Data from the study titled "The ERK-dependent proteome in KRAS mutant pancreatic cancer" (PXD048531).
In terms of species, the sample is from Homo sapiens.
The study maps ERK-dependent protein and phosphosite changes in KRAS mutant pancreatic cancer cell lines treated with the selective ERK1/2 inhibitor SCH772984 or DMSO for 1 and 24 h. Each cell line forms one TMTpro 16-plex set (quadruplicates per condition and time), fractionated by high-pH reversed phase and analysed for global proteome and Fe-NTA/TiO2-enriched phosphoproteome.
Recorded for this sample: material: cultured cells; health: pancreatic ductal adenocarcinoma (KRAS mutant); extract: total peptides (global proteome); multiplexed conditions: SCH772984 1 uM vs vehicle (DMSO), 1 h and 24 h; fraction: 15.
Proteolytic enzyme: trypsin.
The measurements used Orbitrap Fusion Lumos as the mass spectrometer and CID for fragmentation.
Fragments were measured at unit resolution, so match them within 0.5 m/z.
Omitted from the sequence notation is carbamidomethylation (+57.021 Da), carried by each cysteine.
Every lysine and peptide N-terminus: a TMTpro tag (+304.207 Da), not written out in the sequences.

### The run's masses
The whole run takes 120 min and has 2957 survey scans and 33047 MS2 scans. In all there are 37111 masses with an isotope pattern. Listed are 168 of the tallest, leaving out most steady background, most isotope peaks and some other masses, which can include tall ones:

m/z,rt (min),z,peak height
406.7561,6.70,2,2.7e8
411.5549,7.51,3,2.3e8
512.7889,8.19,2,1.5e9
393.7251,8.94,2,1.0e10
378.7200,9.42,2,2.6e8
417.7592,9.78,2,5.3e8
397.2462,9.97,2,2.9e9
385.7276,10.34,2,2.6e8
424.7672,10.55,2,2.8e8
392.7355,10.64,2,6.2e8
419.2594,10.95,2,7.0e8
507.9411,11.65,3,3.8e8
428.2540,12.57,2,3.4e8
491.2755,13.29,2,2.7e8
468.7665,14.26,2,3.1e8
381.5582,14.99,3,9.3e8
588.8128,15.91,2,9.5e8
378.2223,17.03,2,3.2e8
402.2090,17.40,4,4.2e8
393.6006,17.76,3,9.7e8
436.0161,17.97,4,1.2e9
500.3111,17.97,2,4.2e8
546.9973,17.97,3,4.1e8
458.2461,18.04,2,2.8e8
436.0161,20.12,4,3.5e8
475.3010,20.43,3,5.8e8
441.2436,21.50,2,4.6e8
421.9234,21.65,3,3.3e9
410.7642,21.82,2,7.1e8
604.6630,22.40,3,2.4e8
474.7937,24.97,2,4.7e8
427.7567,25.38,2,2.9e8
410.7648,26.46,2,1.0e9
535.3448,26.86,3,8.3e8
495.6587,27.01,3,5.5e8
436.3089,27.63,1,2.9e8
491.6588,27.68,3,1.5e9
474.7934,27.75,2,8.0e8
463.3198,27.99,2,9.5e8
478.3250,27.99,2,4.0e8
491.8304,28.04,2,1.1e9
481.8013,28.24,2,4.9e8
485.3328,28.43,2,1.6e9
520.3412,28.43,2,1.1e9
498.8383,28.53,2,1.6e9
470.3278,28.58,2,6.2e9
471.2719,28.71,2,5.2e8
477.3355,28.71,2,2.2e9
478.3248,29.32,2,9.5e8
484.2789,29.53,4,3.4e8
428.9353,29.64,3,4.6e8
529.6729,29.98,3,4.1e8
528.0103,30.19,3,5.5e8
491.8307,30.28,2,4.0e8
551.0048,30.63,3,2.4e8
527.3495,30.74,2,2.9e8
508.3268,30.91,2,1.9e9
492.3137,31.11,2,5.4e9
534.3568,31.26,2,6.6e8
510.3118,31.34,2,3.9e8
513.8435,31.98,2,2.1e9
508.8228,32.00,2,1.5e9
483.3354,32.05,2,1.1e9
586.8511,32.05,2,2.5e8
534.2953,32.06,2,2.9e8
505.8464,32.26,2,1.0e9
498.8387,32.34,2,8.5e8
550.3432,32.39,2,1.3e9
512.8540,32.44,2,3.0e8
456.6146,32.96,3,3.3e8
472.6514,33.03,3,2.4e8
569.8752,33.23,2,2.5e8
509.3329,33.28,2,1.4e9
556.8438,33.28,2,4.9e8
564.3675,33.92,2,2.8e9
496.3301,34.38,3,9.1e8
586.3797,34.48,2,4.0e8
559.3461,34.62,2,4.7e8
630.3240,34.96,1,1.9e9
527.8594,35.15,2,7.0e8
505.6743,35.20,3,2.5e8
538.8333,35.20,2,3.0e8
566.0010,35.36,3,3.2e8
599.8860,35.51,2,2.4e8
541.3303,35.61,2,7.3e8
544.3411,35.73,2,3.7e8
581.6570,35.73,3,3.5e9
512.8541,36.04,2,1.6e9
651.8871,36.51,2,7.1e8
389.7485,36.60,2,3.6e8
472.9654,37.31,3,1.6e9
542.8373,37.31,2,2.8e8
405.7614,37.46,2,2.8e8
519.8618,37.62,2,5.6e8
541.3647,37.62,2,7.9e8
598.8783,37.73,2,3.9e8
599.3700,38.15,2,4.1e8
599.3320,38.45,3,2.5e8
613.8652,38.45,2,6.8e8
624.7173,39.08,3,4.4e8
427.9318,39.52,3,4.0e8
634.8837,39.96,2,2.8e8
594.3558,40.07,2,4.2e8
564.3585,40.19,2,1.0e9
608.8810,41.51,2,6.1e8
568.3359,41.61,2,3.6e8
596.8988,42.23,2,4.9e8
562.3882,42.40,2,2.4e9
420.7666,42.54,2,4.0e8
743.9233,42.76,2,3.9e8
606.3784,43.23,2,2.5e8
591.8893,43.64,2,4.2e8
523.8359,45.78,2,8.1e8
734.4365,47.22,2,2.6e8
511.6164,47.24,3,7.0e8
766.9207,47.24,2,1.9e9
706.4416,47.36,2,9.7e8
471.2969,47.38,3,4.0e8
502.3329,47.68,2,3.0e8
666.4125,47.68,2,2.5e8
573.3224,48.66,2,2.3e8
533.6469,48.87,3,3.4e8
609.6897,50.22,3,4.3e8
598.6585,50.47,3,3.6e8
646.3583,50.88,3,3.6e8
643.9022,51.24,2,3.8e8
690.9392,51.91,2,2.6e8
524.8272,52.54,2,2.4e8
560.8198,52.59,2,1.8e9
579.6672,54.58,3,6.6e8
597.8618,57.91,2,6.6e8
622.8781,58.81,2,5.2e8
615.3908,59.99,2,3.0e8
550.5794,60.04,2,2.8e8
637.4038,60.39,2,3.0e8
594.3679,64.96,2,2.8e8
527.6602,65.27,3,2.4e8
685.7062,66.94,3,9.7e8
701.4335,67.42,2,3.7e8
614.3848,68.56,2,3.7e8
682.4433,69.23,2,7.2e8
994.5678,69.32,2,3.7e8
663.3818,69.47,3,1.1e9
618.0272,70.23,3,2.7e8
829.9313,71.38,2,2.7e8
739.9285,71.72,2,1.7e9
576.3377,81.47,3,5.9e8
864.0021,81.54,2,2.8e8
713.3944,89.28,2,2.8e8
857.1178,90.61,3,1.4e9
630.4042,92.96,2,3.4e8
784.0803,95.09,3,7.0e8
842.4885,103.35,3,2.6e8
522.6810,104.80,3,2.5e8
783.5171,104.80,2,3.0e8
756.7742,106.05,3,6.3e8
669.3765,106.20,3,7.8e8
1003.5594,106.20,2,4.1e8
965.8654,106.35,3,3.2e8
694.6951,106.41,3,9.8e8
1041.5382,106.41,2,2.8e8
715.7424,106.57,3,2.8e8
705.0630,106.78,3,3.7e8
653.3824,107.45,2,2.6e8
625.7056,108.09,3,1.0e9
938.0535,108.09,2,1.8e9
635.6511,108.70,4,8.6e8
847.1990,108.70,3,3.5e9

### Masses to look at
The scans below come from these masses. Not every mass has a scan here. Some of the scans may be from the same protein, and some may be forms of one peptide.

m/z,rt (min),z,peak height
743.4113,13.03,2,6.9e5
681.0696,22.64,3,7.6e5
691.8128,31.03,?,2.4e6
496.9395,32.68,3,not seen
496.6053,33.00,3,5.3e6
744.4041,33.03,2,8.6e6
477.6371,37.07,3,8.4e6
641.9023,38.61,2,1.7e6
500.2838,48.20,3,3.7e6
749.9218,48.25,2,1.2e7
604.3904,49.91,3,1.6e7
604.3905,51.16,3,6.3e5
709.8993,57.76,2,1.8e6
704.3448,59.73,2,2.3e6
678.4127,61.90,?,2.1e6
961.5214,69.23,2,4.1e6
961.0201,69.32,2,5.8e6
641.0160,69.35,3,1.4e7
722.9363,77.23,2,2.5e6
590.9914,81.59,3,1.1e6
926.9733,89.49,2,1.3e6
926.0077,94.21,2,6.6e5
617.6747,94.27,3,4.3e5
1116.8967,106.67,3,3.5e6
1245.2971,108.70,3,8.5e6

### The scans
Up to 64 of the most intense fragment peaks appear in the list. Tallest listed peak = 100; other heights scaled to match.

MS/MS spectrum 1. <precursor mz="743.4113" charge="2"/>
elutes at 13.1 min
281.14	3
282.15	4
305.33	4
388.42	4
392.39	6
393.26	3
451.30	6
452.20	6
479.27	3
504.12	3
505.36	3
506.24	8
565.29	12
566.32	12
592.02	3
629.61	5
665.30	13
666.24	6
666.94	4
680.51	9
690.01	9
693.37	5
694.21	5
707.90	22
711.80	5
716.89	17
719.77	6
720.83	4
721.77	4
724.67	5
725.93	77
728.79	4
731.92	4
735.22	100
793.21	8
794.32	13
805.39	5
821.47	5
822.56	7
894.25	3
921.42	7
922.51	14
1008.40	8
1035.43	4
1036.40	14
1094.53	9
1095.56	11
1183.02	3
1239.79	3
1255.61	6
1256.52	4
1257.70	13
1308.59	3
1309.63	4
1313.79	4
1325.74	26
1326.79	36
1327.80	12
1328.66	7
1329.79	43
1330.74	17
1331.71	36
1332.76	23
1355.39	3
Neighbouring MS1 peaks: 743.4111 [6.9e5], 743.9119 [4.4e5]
Call: SSGEQQNK (0.98)
Protein: Death domain-associated protein 6 (DAXX, Q9UER7)
Fragment assignments:
- b1, 392.39
- b2, 479.27
- y2, 565.29
- b4, 665.30
- b4 M+1, 666.24
- y3, 693.37
- precursor-NH3++, 735.22
- b5, 793.21
- y4, 821.47
- b6, 921.42
- b7, 1035.43
- y7, 1094.53

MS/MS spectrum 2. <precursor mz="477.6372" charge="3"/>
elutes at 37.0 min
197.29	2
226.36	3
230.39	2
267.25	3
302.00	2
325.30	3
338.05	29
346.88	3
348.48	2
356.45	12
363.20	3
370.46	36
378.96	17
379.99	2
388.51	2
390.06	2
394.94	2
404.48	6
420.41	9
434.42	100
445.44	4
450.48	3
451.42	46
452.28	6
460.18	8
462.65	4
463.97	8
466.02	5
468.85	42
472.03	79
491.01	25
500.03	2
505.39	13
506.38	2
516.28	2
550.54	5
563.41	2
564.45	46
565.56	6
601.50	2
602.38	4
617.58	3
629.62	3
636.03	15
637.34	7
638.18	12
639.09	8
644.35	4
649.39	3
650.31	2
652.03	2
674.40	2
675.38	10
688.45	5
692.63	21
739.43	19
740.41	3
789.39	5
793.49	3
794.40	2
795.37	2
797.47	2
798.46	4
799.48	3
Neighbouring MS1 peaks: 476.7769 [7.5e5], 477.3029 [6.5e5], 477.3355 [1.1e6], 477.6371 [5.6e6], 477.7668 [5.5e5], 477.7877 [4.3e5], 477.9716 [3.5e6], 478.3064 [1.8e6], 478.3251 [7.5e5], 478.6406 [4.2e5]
Call: ISHPQIK (0.90)
Protein: Interactor protein for cytohesin exchange factors 1 (IPCEF1, Q8WWN9) (or a close relative)
Fragment assignments:
- b4++, 370.46
- b5++, 434.42
- y1, 451.42
- y1 M+1, 452.28
- y5++, 463.97
- precursor-H2O+++, 472.03
- b6++, 491.01
- b2, 505.39
- b2 M+1, 506.38
- y2, 564.45
- y2 M+1, 565.56
- y3-NH3, 675.38
- y3, 692.63
- b4, 739.43
- b4 M+1, 740.41

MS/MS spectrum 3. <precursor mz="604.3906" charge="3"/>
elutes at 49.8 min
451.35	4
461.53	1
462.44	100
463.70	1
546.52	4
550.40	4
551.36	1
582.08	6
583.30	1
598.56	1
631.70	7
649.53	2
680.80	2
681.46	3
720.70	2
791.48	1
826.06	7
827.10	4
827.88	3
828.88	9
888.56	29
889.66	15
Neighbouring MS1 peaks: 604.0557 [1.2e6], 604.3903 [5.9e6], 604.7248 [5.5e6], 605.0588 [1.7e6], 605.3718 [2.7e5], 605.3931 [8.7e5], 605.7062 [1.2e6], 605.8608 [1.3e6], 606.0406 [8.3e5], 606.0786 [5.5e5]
Call: KADPAAVVK (0.99)
Protein: Actin filament-associated protein 1 (AFAP1, Q8N556)
Fragment assignments:
- y1, 451.35
- b3++, 462.44
- b5++, 546.52
- y2, 550.40
- y2 M+1, 551.36
- b6++, 582.08
- b7++, 631.70
- y3, 649.53
- y6, 888.56
- y6 M+1, 889.66

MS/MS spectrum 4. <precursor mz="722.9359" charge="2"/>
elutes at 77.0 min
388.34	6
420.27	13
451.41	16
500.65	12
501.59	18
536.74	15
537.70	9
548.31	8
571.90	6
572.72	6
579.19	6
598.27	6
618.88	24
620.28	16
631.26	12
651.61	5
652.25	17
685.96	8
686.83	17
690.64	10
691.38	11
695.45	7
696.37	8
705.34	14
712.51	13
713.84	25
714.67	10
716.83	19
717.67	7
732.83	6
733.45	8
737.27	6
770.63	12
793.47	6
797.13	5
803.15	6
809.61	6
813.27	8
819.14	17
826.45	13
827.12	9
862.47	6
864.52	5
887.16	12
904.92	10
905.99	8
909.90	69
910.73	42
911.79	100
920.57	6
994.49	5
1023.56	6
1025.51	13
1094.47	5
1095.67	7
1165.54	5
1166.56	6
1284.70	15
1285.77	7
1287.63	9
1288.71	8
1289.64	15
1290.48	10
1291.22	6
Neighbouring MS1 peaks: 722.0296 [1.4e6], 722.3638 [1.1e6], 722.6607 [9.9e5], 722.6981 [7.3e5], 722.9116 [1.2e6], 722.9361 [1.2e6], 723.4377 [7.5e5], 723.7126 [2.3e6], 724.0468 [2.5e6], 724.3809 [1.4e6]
Call: DSLINFK (0.60)
Protein: TBC1 domain family member 9B (TBC1D9B, Q66K14), if the peptide is right
Fragment assignments:
- b1, 420.27
- y1, 451.41
- y2, 598.27
- b3, 620.28
- y3-NH3, 695.45
- y3, 712.51
- precursor-H2O++, 713.84
- b4, 733.45
- y5-H2O, 920.57
- b6, 994.49
- y6, 1025.51

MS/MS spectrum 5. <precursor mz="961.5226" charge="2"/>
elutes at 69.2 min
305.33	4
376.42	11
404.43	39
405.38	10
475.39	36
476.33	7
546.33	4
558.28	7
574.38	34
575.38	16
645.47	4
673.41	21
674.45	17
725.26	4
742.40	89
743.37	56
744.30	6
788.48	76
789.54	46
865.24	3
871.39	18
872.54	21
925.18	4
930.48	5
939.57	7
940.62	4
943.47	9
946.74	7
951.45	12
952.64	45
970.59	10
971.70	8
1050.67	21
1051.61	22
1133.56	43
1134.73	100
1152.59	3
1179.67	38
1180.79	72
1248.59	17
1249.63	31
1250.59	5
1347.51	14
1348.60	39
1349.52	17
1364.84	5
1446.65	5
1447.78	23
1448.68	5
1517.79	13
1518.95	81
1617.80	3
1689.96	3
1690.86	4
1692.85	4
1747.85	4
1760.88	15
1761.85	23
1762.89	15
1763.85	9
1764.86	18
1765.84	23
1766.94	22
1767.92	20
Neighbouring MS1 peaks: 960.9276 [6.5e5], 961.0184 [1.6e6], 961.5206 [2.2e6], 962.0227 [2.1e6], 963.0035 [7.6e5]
Call: VAVVDYVEPSPQGTR via the M+1 peak (0.99)
Protein: Thioredoxin reductase 2, mitochondrial (TXNRD2, Q9NNW7)
Fragment assignments:
- a1, 376.42
- b1, 404.43
- b1 M+1, 405.38
- b2, 475.39
- b2 M+1, 476.33
- a3, 546.33
- y5, 558.28
- b3, 574.38
- b3 M+1, 575.38
- b4, 673.41
- y7-NH3, 725.26
- y7, 742.40
- y7 M+1, 743.37
- b5, 788.48
- b5 M+1, 789.54
- y8, 871.39
- b6, 951.45
- y9, 970.59
- y9 M+1, 971.70
- b7, 1050.67
- y10, 1133.56
- b8, 1179.67
- y11, 1248.59
- y12, 1347.51
- y13, 1446.65
- y14, 1517.79
- a13, 1617.80

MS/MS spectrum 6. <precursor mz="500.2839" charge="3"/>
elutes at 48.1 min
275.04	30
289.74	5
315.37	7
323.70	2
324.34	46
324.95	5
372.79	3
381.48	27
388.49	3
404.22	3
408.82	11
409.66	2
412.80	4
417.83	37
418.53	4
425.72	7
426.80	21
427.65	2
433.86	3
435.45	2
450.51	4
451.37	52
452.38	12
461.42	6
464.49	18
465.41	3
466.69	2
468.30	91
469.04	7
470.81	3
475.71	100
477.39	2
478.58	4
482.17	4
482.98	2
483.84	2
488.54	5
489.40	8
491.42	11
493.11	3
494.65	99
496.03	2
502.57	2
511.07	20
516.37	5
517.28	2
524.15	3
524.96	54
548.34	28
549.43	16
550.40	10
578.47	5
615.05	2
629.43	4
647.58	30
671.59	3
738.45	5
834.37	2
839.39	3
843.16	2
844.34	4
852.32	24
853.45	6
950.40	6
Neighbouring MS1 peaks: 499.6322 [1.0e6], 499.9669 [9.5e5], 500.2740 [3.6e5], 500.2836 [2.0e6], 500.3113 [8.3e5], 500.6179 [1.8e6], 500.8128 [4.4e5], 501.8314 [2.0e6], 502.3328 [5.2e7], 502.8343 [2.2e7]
Call: LCCNPVK (0.99)
Protein: NAD-dependent protein deacetylase sirtuin-1 (SIRT1, Q96EB6)
Fragment assignments:
- y3++, 324.34
- y4++, 381.48
- b4-H2O++, 417.83
- b4++, 426.80
- y1, 451.37
- y1 M+1, 452.38
- y5++, 461.42
- b5++, 475.71
- precursor-H2O+++, 494.65
- b6++, 524.96
- b2, 578.47
- y3, 647.58
- b3, 738.45
- b4, 852.32
- b4 M+1, 853.45

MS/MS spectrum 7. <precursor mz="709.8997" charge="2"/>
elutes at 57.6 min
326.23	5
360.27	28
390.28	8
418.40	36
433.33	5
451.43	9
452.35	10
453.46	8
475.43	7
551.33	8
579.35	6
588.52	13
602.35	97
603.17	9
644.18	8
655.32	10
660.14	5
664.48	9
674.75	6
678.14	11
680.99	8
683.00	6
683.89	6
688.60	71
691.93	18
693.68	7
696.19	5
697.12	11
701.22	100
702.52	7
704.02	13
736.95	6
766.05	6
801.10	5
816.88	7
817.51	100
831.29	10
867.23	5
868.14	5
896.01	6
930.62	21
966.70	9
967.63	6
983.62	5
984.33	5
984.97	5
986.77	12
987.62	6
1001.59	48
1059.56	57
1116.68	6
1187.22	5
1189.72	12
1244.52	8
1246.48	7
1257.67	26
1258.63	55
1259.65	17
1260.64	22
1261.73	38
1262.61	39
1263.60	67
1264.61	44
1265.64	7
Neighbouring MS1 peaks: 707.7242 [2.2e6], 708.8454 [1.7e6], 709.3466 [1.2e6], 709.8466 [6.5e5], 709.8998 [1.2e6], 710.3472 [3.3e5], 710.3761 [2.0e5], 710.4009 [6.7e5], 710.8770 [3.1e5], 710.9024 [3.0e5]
Call: LGINDIEGQR (0.99)
Protein: AT-rich interactive domain-containing protein 2 (ARID2, Q68CP9)
Fragment assignments:
- y3, 360.27
- a1, 390.28
- b1, 418.40
- b2, 475.43
- b3, 588.52
- y5, 602.35
- y5 M+1, 603.17
- precursor-H2O++, 701.22
- b4, 702.52
- b5, 817.51
- b6, 930.62
- y9-H2O, 983.62
- y9, 1001.59
- b7, 1059.56
- b8, 1116.68

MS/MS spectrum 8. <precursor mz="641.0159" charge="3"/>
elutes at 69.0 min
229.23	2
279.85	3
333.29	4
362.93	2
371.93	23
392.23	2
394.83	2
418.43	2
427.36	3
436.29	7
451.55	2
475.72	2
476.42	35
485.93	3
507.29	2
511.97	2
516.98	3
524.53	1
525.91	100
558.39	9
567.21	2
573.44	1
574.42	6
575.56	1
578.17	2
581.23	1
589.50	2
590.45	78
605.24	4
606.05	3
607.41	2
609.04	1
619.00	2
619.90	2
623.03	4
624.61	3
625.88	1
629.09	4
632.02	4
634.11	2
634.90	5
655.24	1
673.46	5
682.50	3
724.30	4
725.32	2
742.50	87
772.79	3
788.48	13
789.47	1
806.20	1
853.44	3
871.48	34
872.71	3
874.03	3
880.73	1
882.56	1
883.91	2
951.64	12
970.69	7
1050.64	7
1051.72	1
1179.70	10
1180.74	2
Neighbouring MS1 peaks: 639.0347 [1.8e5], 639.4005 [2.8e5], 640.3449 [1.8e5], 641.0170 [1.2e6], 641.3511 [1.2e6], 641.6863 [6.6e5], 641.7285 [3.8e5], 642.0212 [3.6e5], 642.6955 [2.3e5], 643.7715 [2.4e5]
Call: VAVVDYVEPSPQGTR (0.99)
Protein: Thioredoxin reductase 2, mitochondrial (TXNRD2, Q9NNW7)
Fragment assignments:
- y5++, 279.85
- y3, 333.29
- y7++, 371.93
- y8-H2O++, 427.36
- y8++, 436.29
- b6++, 476.42
- y9++, 485.93
- b7-H2O++, 516.98
- b7++, 525.91
- y5, 558.39
- b3, 574.42
- b3 M+1, 575.56
- b8++, 590.45
- b4, 673.46
- b10++, 682.50
- y7, 742.50
- b5, 788.48
- b5 M+1, 789.47
- y8-H2O, 853.44
- y8, 871.48
- b14++, 874.03
- b6, 951.64
- y9, 970.69
- b7, 1050.64
- b7 M+1, 1051.72
- b8, 1179.70
- b8 M+1, 1180.74

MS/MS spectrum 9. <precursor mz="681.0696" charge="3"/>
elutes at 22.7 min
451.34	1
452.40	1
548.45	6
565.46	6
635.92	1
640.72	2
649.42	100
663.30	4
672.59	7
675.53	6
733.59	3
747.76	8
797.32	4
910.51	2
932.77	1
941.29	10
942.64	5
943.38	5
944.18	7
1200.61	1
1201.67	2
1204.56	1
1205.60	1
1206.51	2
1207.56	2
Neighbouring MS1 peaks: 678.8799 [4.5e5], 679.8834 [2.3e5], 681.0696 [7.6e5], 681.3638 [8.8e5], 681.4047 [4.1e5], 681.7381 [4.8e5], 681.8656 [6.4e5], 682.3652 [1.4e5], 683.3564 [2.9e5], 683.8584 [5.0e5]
Call: QNNTNANKPK (0.90)
Protein: Nuclear receptor coactivator 6 (NCOA6, Q14686)
Fragment assignments:
- y1, 451.34
- y2, 548.45
- y6++, 640.72

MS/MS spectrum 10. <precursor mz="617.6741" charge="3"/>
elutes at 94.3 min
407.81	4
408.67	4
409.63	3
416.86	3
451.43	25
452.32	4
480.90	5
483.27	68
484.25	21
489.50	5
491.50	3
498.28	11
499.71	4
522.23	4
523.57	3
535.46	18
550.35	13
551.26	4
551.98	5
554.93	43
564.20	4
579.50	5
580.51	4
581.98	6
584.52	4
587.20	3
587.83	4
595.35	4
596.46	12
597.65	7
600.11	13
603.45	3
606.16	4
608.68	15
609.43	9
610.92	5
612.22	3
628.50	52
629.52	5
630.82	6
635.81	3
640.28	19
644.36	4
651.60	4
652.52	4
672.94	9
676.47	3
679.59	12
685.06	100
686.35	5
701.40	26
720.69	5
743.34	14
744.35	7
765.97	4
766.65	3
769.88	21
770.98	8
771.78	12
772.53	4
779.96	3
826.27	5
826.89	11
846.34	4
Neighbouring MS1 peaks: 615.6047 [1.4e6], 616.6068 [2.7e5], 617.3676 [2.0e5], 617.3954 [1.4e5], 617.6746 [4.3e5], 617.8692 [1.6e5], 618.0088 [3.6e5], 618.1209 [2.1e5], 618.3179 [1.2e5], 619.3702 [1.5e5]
Call: LDGNQYLFLPPNR (0.90)
Protein: NAD-dependent protein deacetylase sirtuin-1 (SIRT1, Q96EB6)
Fragment assignments:
- y4, 483.27
- y4 M+1, 484.25
- b6++, 498.28
- b7++, 554.93
- y5, 596.46
- b8++, 628.50
- b9++, 685.06
- y6, 743.34
- y6 M+1, 744.35

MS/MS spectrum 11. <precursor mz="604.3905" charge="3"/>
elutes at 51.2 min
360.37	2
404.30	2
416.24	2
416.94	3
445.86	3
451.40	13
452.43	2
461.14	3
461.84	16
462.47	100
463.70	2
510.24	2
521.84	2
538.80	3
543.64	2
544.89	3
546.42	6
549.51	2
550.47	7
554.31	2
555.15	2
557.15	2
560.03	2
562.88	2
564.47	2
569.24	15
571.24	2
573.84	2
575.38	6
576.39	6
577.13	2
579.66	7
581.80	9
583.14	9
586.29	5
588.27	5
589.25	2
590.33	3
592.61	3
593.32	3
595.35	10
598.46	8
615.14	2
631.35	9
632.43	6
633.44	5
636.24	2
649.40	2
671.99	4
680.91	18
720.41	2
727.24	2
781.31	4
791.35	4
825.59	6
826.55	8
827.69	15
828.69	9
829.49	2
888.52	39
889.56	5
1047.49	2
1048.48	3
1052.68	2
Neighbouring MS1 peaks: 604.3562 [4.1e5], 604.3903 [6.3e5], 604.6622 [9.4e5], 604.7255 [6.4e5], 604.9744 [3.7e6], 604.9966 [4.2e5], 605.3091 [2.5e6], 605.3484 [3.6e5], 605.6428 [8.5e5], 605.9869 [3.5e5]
The same precursor as scan 3. The peaks in common include that scan's b3++, b5++, b6++, b7++, y1, y2, y3 and y6.
Call: KADPAAVVK (0.99)
Protein: Actin filament-associated protein 1 (AFAP1, Q8N556)
Fragment assignments:
- y1, 451.40
- y1 M+1, 452.43
- b3++, 462.47
- b5++, 546.42
- y2, 550.47
- b6++, 581.80
- b7++, 631.35
- y3, 649.40
- b8++, 680.91
- y4, 720.41
- y6, 888.52
- y6 M+1, 889.56

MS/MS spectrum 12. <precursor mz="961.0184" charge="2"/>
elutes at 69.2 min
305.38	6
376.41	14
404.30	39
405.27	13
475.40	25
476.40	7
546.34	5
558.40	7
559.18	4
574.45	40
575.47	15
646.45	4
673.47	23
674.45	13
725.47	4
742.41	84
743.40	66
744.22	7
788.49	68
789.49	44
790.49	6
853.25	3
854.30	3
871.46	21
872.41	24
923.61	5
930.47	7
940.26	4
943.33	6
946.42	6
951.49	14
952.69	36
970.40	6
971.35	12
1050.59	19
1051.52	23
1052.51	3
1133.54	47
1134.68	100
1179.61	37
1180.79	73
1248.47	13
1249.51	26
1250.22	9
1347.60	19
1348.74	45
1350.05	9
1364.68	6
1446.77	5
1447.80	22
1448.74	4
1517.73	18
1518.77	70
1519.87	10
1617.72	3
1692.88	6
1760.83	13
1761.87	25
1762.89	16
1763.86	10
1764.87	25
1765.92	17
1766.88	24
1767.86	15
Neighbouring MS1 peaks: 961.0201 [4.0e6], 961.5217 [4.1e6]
The same neutral mass as scan 8, in a different charge state and at about the same time. The peaks in common include scan 8's b5, b6, b7, b8, y5, y7, y8 and y9.
Call: VAVVDYVEPSPQGTR (0.99)
Protein: Thioredoxin reductase 2, mitochondrial (TXNRD2, Q9NNW7)
Fragment assignments:
- a1, 376.41
- b1, 404.30
- b1 M+1, 405.27
- b2, 475.40
- b2 M+1, 476.40
- a3, 546.34
- y5, 558.40
- b3, 574.45
- b3 M+1, 575.47
- b4, 673.47
- y7-NH3, 725.47
- y7, 742.41
- b5, 788.49
- b5 M+1, 789.49
- y8-NH3, 854.30
- y8, 871.46
- a6, 923.61
- b6, 951.49
- y9, 970.40
- b7, 1050.59
- y10, 1133.54
- b8, 1179.61
- y11, 1248.47
- y12, 1347.60
- y13, 1446.77
- y14, 1517.73

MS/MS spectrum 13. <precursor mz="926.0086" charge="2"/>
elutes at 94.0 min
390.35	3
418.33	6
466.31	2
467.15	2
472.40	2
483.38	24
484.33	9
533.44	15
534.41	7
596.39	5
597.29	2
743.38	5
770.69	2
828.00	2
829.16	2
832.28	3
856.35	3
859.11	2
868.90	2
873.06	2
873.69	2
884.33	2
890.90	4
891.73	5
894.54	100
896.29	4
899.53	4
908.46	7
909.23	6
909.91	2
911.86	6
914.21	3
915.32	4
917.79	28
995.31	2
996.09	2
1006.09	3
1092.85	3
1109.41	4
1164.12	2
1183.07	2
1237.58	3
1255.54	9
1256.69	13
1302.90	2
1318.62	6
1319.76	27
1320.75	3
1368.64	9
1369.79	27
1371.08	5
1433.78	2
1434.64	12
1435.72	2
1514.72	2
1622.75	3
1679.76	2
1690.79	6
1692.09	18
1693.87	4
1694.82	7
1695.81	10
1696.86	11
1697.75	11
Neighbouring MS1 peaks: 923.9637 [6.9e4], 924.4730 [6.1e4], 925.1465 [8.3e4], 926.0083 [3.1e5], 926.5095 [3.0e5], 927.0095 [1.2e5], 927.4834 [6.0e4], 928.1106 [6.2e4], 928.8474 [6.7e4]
The same neutral mass as scan 10, in a different charge state and at about the same time. The peaks in common include that scan's y4, y5 and y6.
Call: LDGNQYLFLPPNR (0.99)
Protein: NAD-dependent protein deacetylase sirtuin-1 (SIRT1, Q96EB6)
Fragment assignments:
- a1, 390.35
- b1, 418.33
- y4-NH3, 466.31
- y4, 483.38
- y4 M+1, 484.33
- b2, 533.44
- b2 M+1, 534.41
- y5, 596.39
- y5 M+1, 597.29
- y6, 743.38
- b5, 832.28
- b8-H2O, 1237.58
- b8, 1255.54
- y11, 1318.62
- b9, 1368.64
- y12, 1433.78

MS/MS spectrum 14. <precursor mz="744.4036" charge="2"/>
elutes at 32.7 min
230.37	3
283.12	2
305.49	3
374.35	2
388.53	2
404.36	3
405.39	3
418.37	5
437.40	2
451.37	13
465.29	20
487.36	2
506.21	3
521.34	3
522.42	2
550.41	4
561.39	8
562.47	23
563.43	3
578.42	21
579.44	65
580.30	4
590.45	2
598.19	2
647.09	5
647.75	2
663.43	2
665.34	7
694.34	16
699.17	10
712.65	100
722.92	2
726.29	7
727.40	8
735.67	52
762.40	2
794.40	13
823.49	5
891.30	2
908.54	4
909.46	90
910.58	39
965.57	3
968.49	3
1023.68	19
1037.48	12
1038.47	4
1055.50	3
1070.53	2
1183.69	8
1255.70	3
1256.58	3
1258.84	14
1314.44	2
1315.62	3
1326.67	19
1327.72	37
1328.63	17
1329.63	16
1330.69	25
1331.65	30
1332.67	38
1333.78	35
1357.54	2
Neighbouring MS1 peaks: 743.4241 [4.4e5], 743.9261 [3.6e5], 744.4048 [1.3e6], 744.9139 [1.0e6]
Call: CISEDQK (0.99)
Protein: Cell growth-regulating nucleolar protein (LYAR, Q9NX58)
Fragment assignments:
- a1, 437.40
- y1, 451.37
- b1, 465.29
- a2, 550.41
- y2-NH3, 562.47
- y2-NH3 M+1, 563.43
- b2, 578.42
- y2, 579.44
- y2 M+1, 580.30
- b3, 665.34
- y3, 694.34
- precursor-H2O++, 735.67
- b4, 794.40
- y4, 823.49
- b5, 909.46
- y6, 1023.68
- b6, 1037.48
- b6 M+1, 1038.47

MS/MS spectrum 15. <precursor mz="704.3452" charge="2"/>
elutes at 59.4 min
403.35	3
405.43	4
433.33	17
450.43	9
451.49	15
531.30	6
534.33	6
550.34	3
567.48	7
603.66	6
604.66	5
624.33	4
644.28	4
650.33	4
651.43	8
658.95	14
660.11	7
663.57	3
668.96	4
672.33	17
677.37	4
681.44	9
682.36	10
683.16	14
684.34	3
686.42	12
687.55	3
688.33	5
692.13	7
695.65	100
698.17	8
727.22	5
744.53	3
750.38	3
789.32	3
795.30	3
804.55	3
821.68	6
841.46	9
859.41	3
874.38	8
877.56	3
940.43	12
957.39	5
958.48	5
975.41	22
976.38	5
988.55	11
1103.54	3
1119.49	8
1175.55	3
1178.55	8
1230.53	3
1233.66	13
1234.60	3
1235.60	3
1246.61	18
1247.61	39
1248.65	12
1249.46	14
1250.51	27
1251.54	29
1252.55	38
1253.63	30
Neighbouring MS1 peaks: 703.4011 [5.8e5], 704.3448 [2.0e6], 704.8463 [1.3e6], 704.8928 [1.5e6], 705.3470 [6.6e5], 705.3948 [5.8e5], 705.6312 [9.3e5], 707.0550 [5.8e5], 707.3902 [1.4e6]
Call: QTFCFMNR (0.99)
Protein: Actin filament-associated protein 1 (AFAP1, Q8N556)
Fragment assignments:
- a1, 405.43
- b1, 433.33
- b2, 534.33
- y4-NH3, 550.34
- b3, 681.44
- precursor-H2O++, 695.65
- b4, 841.46
- y6, 874.38
- y7-H2O, 957.39
- y7-NH3, 958.48
- y7, 975.41
- y7 M+1, 976.38
- b5, 988.55
- b6, 1119.49
- b7, 1233.66
- b7 M+1, 1234.60

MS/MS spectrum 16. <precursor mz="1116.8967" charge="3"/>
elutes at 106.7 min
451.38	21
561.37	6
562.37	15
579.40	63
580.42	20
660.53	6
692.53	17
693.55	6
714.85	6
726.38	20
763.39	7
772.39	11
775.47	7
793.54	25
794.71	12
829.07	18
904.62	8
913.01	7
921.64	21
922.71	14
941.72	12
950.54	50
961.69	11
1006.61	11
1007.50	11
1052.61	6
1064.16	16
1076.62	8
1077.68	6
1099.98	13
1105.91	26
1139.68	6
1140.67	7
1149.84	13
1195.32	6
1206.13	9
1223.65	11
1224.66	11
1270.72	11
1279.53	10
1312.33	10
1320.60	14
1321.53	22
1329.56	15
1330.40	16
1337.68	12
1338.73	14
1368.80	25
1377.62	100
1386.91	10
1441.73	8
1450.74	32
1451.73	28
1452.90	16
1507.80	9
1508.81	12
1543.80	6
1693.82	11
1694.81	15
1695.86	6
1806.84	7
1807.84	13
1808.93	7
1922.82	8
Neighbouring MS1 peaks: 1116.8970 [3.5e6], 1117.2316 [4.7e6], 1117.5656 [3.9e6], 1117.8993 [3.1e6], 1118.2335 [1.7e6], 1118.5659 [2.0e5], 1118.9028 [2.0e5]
Call: LLEDGEDFNLGDALDSSNSMQTIQK (0.99)
Protein: Keratin, type I cytoskeletal 18 (KRT18, P05783) (or a close relative)
Fragment assignments:
- y1, 451.38
- y2-H2O, 561.37
- y2-NH3, 562.37
- y2, 579.40
- y2 M+1, 580.42
- b3, 660.53
- y3, 692.53
- y3 M+1, 693.55
- b4, 775.47
- y4, 793.54
- y4 M+1, 794.71
- y5, 921.64
- y5 M+1, 922.71
- b15++ or b6, 961.69
- y16++, 1006.61
- y6, 1052.61
- b7, 1076.62
- b7 M+1, 1077.68
- b18++, 1105.91
- y7, 1139.68
- b8, 1223.65
- b8 M+1, 1224.66
- b22++, 1329.56
- b9, 1337.68
- b10, 1450.74
- b10 M+1, 1451.73
- b11, 1507.80
- b13, 1693.82
- b14, 1806.84

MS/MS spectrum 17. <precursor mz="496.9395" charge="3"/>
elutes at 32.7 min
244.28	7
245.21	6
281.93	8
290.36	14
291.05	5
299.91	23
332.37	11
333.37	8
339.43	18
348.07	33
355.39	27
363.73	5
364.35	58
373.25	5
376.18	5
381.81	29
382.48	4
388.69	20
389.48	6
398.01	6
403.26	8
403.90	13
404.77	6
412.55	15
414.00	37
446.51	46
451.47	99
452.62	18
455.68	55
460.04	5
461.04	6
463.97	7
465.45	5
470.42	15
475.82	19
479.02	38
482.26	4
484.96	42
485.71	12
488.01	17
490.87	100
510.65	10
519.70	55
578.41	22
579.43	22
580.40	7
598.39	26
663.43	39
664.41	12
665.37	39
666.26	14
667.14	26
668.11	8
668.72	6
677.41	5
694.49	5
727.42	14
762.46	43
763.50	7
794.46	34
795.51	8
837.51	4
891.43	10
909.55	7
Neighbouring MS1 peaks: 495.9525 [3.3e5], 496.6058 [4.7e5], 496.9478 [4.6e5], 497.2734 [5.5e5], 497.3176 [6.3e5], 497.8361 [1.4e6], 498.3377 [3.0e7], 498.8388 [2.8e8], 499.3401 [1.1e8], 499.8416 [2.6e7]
Call: CISEDQK via the M+1 peak (0.90)
Protein: Cell growth-regulating nucleolar protein (LYAR, Q9NX58)
Fragment assignments:
- y2++, 290.36
- y4-H2O++, 403.26
- y4++, 412.55
- b5-H2O++, 446.51
- y1, 451.47
- y1 M+1, 452.62
- y5++ or b5++, 455.68
- precursor-H2O+++, 490.87
- b6++, 519.70
- b2, 578.41
- y2, 579.43
- y2 M+1, 580.40
- b3, 665.37
- b3 M+1, 666.26
- y3-NH3, 677.41
- y3, 694.49
- b4, 794.46
- b4 M+1, 795.51
- b5-H2O, 891.43
- b5, 909.55

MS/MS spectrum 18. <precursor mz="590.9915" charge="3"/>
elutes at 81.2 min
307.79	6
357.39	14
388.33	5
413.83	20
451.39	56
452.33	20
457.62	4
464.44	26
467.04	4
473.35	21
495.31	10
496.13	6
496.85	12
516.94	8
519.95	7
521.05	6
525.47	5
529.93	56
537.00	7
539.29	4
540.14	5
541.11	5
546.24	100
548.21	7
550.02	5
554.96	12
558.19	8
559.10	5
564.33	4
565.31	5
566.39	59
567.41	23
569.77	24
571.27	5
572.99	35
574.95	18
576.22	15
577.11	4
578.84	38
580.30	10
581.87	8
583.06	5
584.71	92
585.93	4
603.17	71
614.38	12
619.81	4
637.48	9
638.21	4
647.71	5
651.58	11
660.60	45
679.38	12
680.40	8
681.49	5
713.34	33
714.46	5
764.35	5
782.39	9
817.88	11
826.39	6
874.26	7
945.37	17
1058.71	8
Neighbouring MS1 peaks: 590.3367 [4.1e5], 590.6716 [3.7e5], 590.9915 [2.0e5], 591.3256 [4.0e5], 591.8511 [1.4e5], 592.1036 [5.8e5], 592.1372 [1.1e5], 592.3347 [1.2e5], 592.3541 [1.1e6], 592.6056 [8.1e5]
Call: FSAATYLM[Oxidation]DK (0.99)
Protein: Rab3 GTPase-activating protein non-catalytic subunit (RAB3GAP2, Q9H2M9)
Fragment assignments:
- y3++, 357.39
- y4++, 413.83
- y1, 451.39
- b6-H2O++, 464.44
- b6++, 473.35
- y5++, 495.31
- b7++, 529.93
- b2, 539.29
- y6++, 546.24
- y2, 566.39
- y2 M+1, 567.41
- b8++, 603.17
- y9++, 660.60
- y3, 713.34
- y3 M+1, 714.46
- b5, 782.39
- b7, 1058.71

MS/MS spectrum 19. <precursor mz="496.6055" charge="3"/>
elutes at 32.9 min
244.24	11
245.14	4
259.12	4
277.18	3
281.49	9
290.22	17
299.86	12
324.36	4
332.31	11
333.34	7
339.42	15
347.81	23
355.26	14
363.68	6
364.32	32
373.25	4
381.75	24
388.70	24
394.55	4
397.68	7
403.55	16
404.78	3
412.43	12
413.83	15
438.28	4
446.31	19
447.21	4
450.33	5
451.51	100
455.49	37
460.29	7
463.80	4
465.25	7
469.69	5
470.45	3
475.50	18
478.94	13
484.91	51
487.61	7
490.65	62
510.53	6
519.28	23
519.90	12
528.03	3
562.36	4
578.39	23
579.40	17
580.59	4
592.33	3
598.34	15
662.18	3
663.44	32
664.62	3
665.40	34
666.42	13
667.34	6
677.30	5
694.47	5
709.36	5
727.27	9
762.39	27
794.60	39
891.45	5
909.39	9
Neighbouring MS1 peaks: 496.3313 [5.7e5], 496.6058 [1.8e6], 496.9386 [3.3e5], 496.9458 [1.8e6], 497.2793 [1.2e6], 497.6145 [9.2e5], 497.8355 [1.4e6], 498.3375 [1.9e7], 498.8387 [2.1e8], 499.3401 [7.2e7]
The same neutral mass as scan 14, in a different charge state and at about the same time. Shared peaks include that scan's b1, b2, b3, b4, b5, y1, y2 and y3.
Call: CISEDQK (0.99)
Protein: Cell growth-regulating nucleolar protein (LYAR, Q9NX58)
Fragment assignments:
- y3++, 347.81
- y4++, 412.43
- b5-H2O++, 446.31
- y1, 451.51
- b5++, 455.49
- b1, 465.25
- precursor-H2O+++, 490.65
- b6++, 519.28
- y2-NH3, 562.36
- b2, 578.39
- y2, 579.40
- y2 M+1, 580.59
- b3, 665.40
- b3 M+1, 666.42
- y3, 694.47
- b4, 794.60
- b5-H2O, 891.45
- b5, 909.39

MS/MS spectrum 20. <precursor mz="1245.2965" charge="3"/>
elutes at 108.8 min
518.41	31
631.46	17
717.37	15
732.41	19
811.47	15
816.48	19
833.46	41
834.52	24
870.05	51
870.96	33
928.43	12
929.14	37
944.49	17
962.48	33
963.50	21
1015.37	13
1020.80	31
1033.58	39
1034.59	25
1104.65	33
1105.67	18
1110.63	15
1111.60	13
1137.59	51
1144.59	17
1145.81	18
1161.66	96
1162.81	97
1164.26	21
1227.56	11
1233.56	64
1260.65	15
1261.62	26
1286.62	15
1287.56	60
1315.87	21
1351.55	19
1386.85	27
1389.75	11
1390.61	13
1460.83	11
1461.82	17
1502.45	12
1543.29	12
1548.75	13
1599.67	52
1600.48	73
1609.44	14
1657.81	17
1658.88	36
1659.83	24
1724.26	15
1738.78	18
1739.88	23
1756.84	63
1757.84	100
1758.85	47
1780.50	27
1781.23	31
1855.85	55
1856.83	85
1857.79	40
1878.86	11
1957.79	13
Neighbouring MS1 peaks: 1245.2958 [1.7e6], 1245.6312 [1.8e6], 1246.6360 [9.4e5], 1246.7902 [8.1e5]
Call: YWSQQIEESTTVVTTQSAEVGAAETTLTELR via the M+1 peak (0.55); else YWSQQIEESTTVVTTQ[Deamidated]SAEVGAAETTLTELR (0.20); else YWSQ[Deamidated]QIEESTTVVTTQSAEVGAAETTLTELR (0.05)
Protein: Keratin, type I cytoskeletal 18 (KRT18, P05783) (or a close relative), if the peptide is right
Fragment assignments (best match):
- y4, 518.41
- y5, 631.46
- y6, 732.41
- y7-NH3, 816.48
- y7, 833.46
- y7 M+1, 834.52
- y8-H2O, 944.49
- y8, 962.48
- y8 M+1, 963.50
- b15-H2O++, 1020.80
- y9, 1033.58
- y9 M+1, 1034.59
- y10, 1104.65
- y10 M+1, 1105.67
- b6, 1110.63
- b6 M+1, 1111.60
- y11-NH3, 1144.59
- y11, 1161.66
- y12, 1260.65
- b20++, 1286.62
- y13, 1389.75
- y14, 1460.83
- b11, 1657.81
- b28++, 1658.88
- b12-H2O, 1738.78
- b12-NH3, 1739.88
- b12, 1756.84
- b13, 1855.85

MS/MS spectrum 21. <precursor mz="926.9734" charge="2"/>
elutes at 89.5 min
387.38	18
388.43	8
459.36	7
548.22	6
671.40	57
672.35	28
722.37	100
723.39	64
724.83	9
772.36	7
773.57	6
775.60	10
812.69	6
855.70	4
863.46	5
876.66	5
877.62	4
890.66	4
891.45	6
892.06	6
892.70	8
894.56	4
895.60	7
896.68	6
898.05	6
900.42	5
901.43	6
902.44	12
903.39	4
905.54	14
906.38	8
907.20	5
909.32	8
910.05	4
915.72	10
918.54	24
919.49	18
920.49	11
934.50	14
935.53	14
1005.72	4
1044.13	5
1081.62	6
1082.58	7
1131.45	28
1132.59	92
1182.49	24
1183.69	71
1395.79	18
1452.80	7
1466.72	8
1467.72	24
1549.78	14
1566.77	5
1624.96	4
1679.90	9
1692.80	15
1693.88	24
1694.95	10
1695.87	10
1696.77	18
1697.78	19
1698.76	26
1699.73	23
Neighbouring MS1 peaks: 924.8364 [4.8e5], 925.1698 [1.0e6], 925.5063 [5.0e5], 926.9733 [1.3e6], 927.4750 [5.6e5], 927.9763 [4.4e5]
Call: PGPDTFPDYGDVLR (0.90)
Protein: Death domain-associated protein 6 (DAXX, Q9UER7)
Fragment assignments:
- y3, 387.38
- b2, 459.36
- b4, 671.40
- b4 M+1, 672.35
- y6, 722.37
- b5, 772.36
- a6, 891.45
- b6-H2O, 901.43
- b6-NH3, 902.44
- b6-NH3 M+1, 903.39
- b6, 919.49
- b6 M+1, 920.49
- y8, 934.50
- y9, 1081.62
- b8, 1131.45
- y10, 1182.49
- b11, 1466.72

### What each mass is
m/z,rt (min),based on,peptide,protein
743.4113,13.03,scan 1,SSGEQQNK,DAXX
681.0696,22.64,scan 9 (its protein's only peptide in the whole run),QNNTNANKPK,NCOA6 (rests on one peptide)
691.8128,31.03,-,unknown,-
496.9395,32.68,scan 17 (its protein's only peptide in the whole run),CISEDQK via the M+1 peak,LYAR (rests on one peptide)
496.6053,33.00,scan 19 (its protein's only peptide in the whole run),CISEDQK,LYAR (rests on one peptide)
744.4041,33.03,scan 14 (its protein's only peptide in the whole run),CISEDQK,LYAR (rests on one peptide)
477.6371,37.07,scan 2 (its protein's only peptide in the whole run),ISHPQIK,IPCEF1 (or a close relative) (rests on one peptide)
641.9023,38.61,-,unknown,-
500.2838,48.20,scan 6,LCCNPVK,SIRT1
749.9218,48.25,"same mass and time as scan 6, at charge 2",LCCNPVK,SIRT1
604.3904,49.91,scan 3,KADPAAVVK,AFAP1
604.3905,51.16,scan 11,KADPAAVVK,AFAP1
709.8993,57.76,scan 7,LGINDIEGQR,ARID2
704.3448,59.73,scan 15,QTFCFMNR,AFAP1
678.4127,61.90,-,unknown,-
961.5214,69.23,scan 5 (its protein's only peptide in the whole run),VAVVDYVEPSPQGTR via the M+1 peak,TXNRD2 (rests on one peptide)
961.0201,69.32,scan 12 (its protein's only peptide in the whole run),VAVVDYVEPSPQGTR,TXNRD2 (rests on one peptide)
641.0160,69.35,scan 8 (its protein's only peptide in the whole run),VAVVDYVEPSPQGTR,TXNRD2 (rests on one peptide)
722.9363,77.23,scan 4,DSLINFK (uncertain),"TBC1D9B, if the peptide is right"
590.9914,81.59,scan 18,FSAATYLM[Oxidation]DK,RAB3GAP2
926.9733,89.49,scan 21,PGPDTFPDYGDVLR,DAXX
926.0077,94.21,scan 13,LDGNQYLFLPPNR,SIRT1
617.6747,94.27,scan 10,LDGNQYLFLPPNR,SIRT1
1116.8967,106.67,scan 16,LLEDGEDFNLGDALDSSNSMQTIQK,KRT18 (or a close relative)
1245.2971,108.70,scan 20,YWSQQIEESTTVVTTQSAEVGAAETTLTELR via the M+1 peak (uncertain),"KRT18 (or a close relative), if the peptide is right"

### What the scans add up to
- Scans 1 and 21: 2 peptides of Death domain-associated protein 6 (DAXX, Q9UER7). These scans cover residues 278-291 and 517-524 of its 740 residues.
- Scans 3, 11 and 15: 2 peptides of Actin filament-associated protein 1 (AFAP1, Q8N556). These scans cover residues 468-475 and 536-544 of its 730 residues.
- Scans 6, 10 and 13: 2 peptides of NAD-dependent protein deacetylase sirtuin-1 (SIRT1, Q96EB6). These scans cover residues 500-506 and 637-649 of its 747 residues.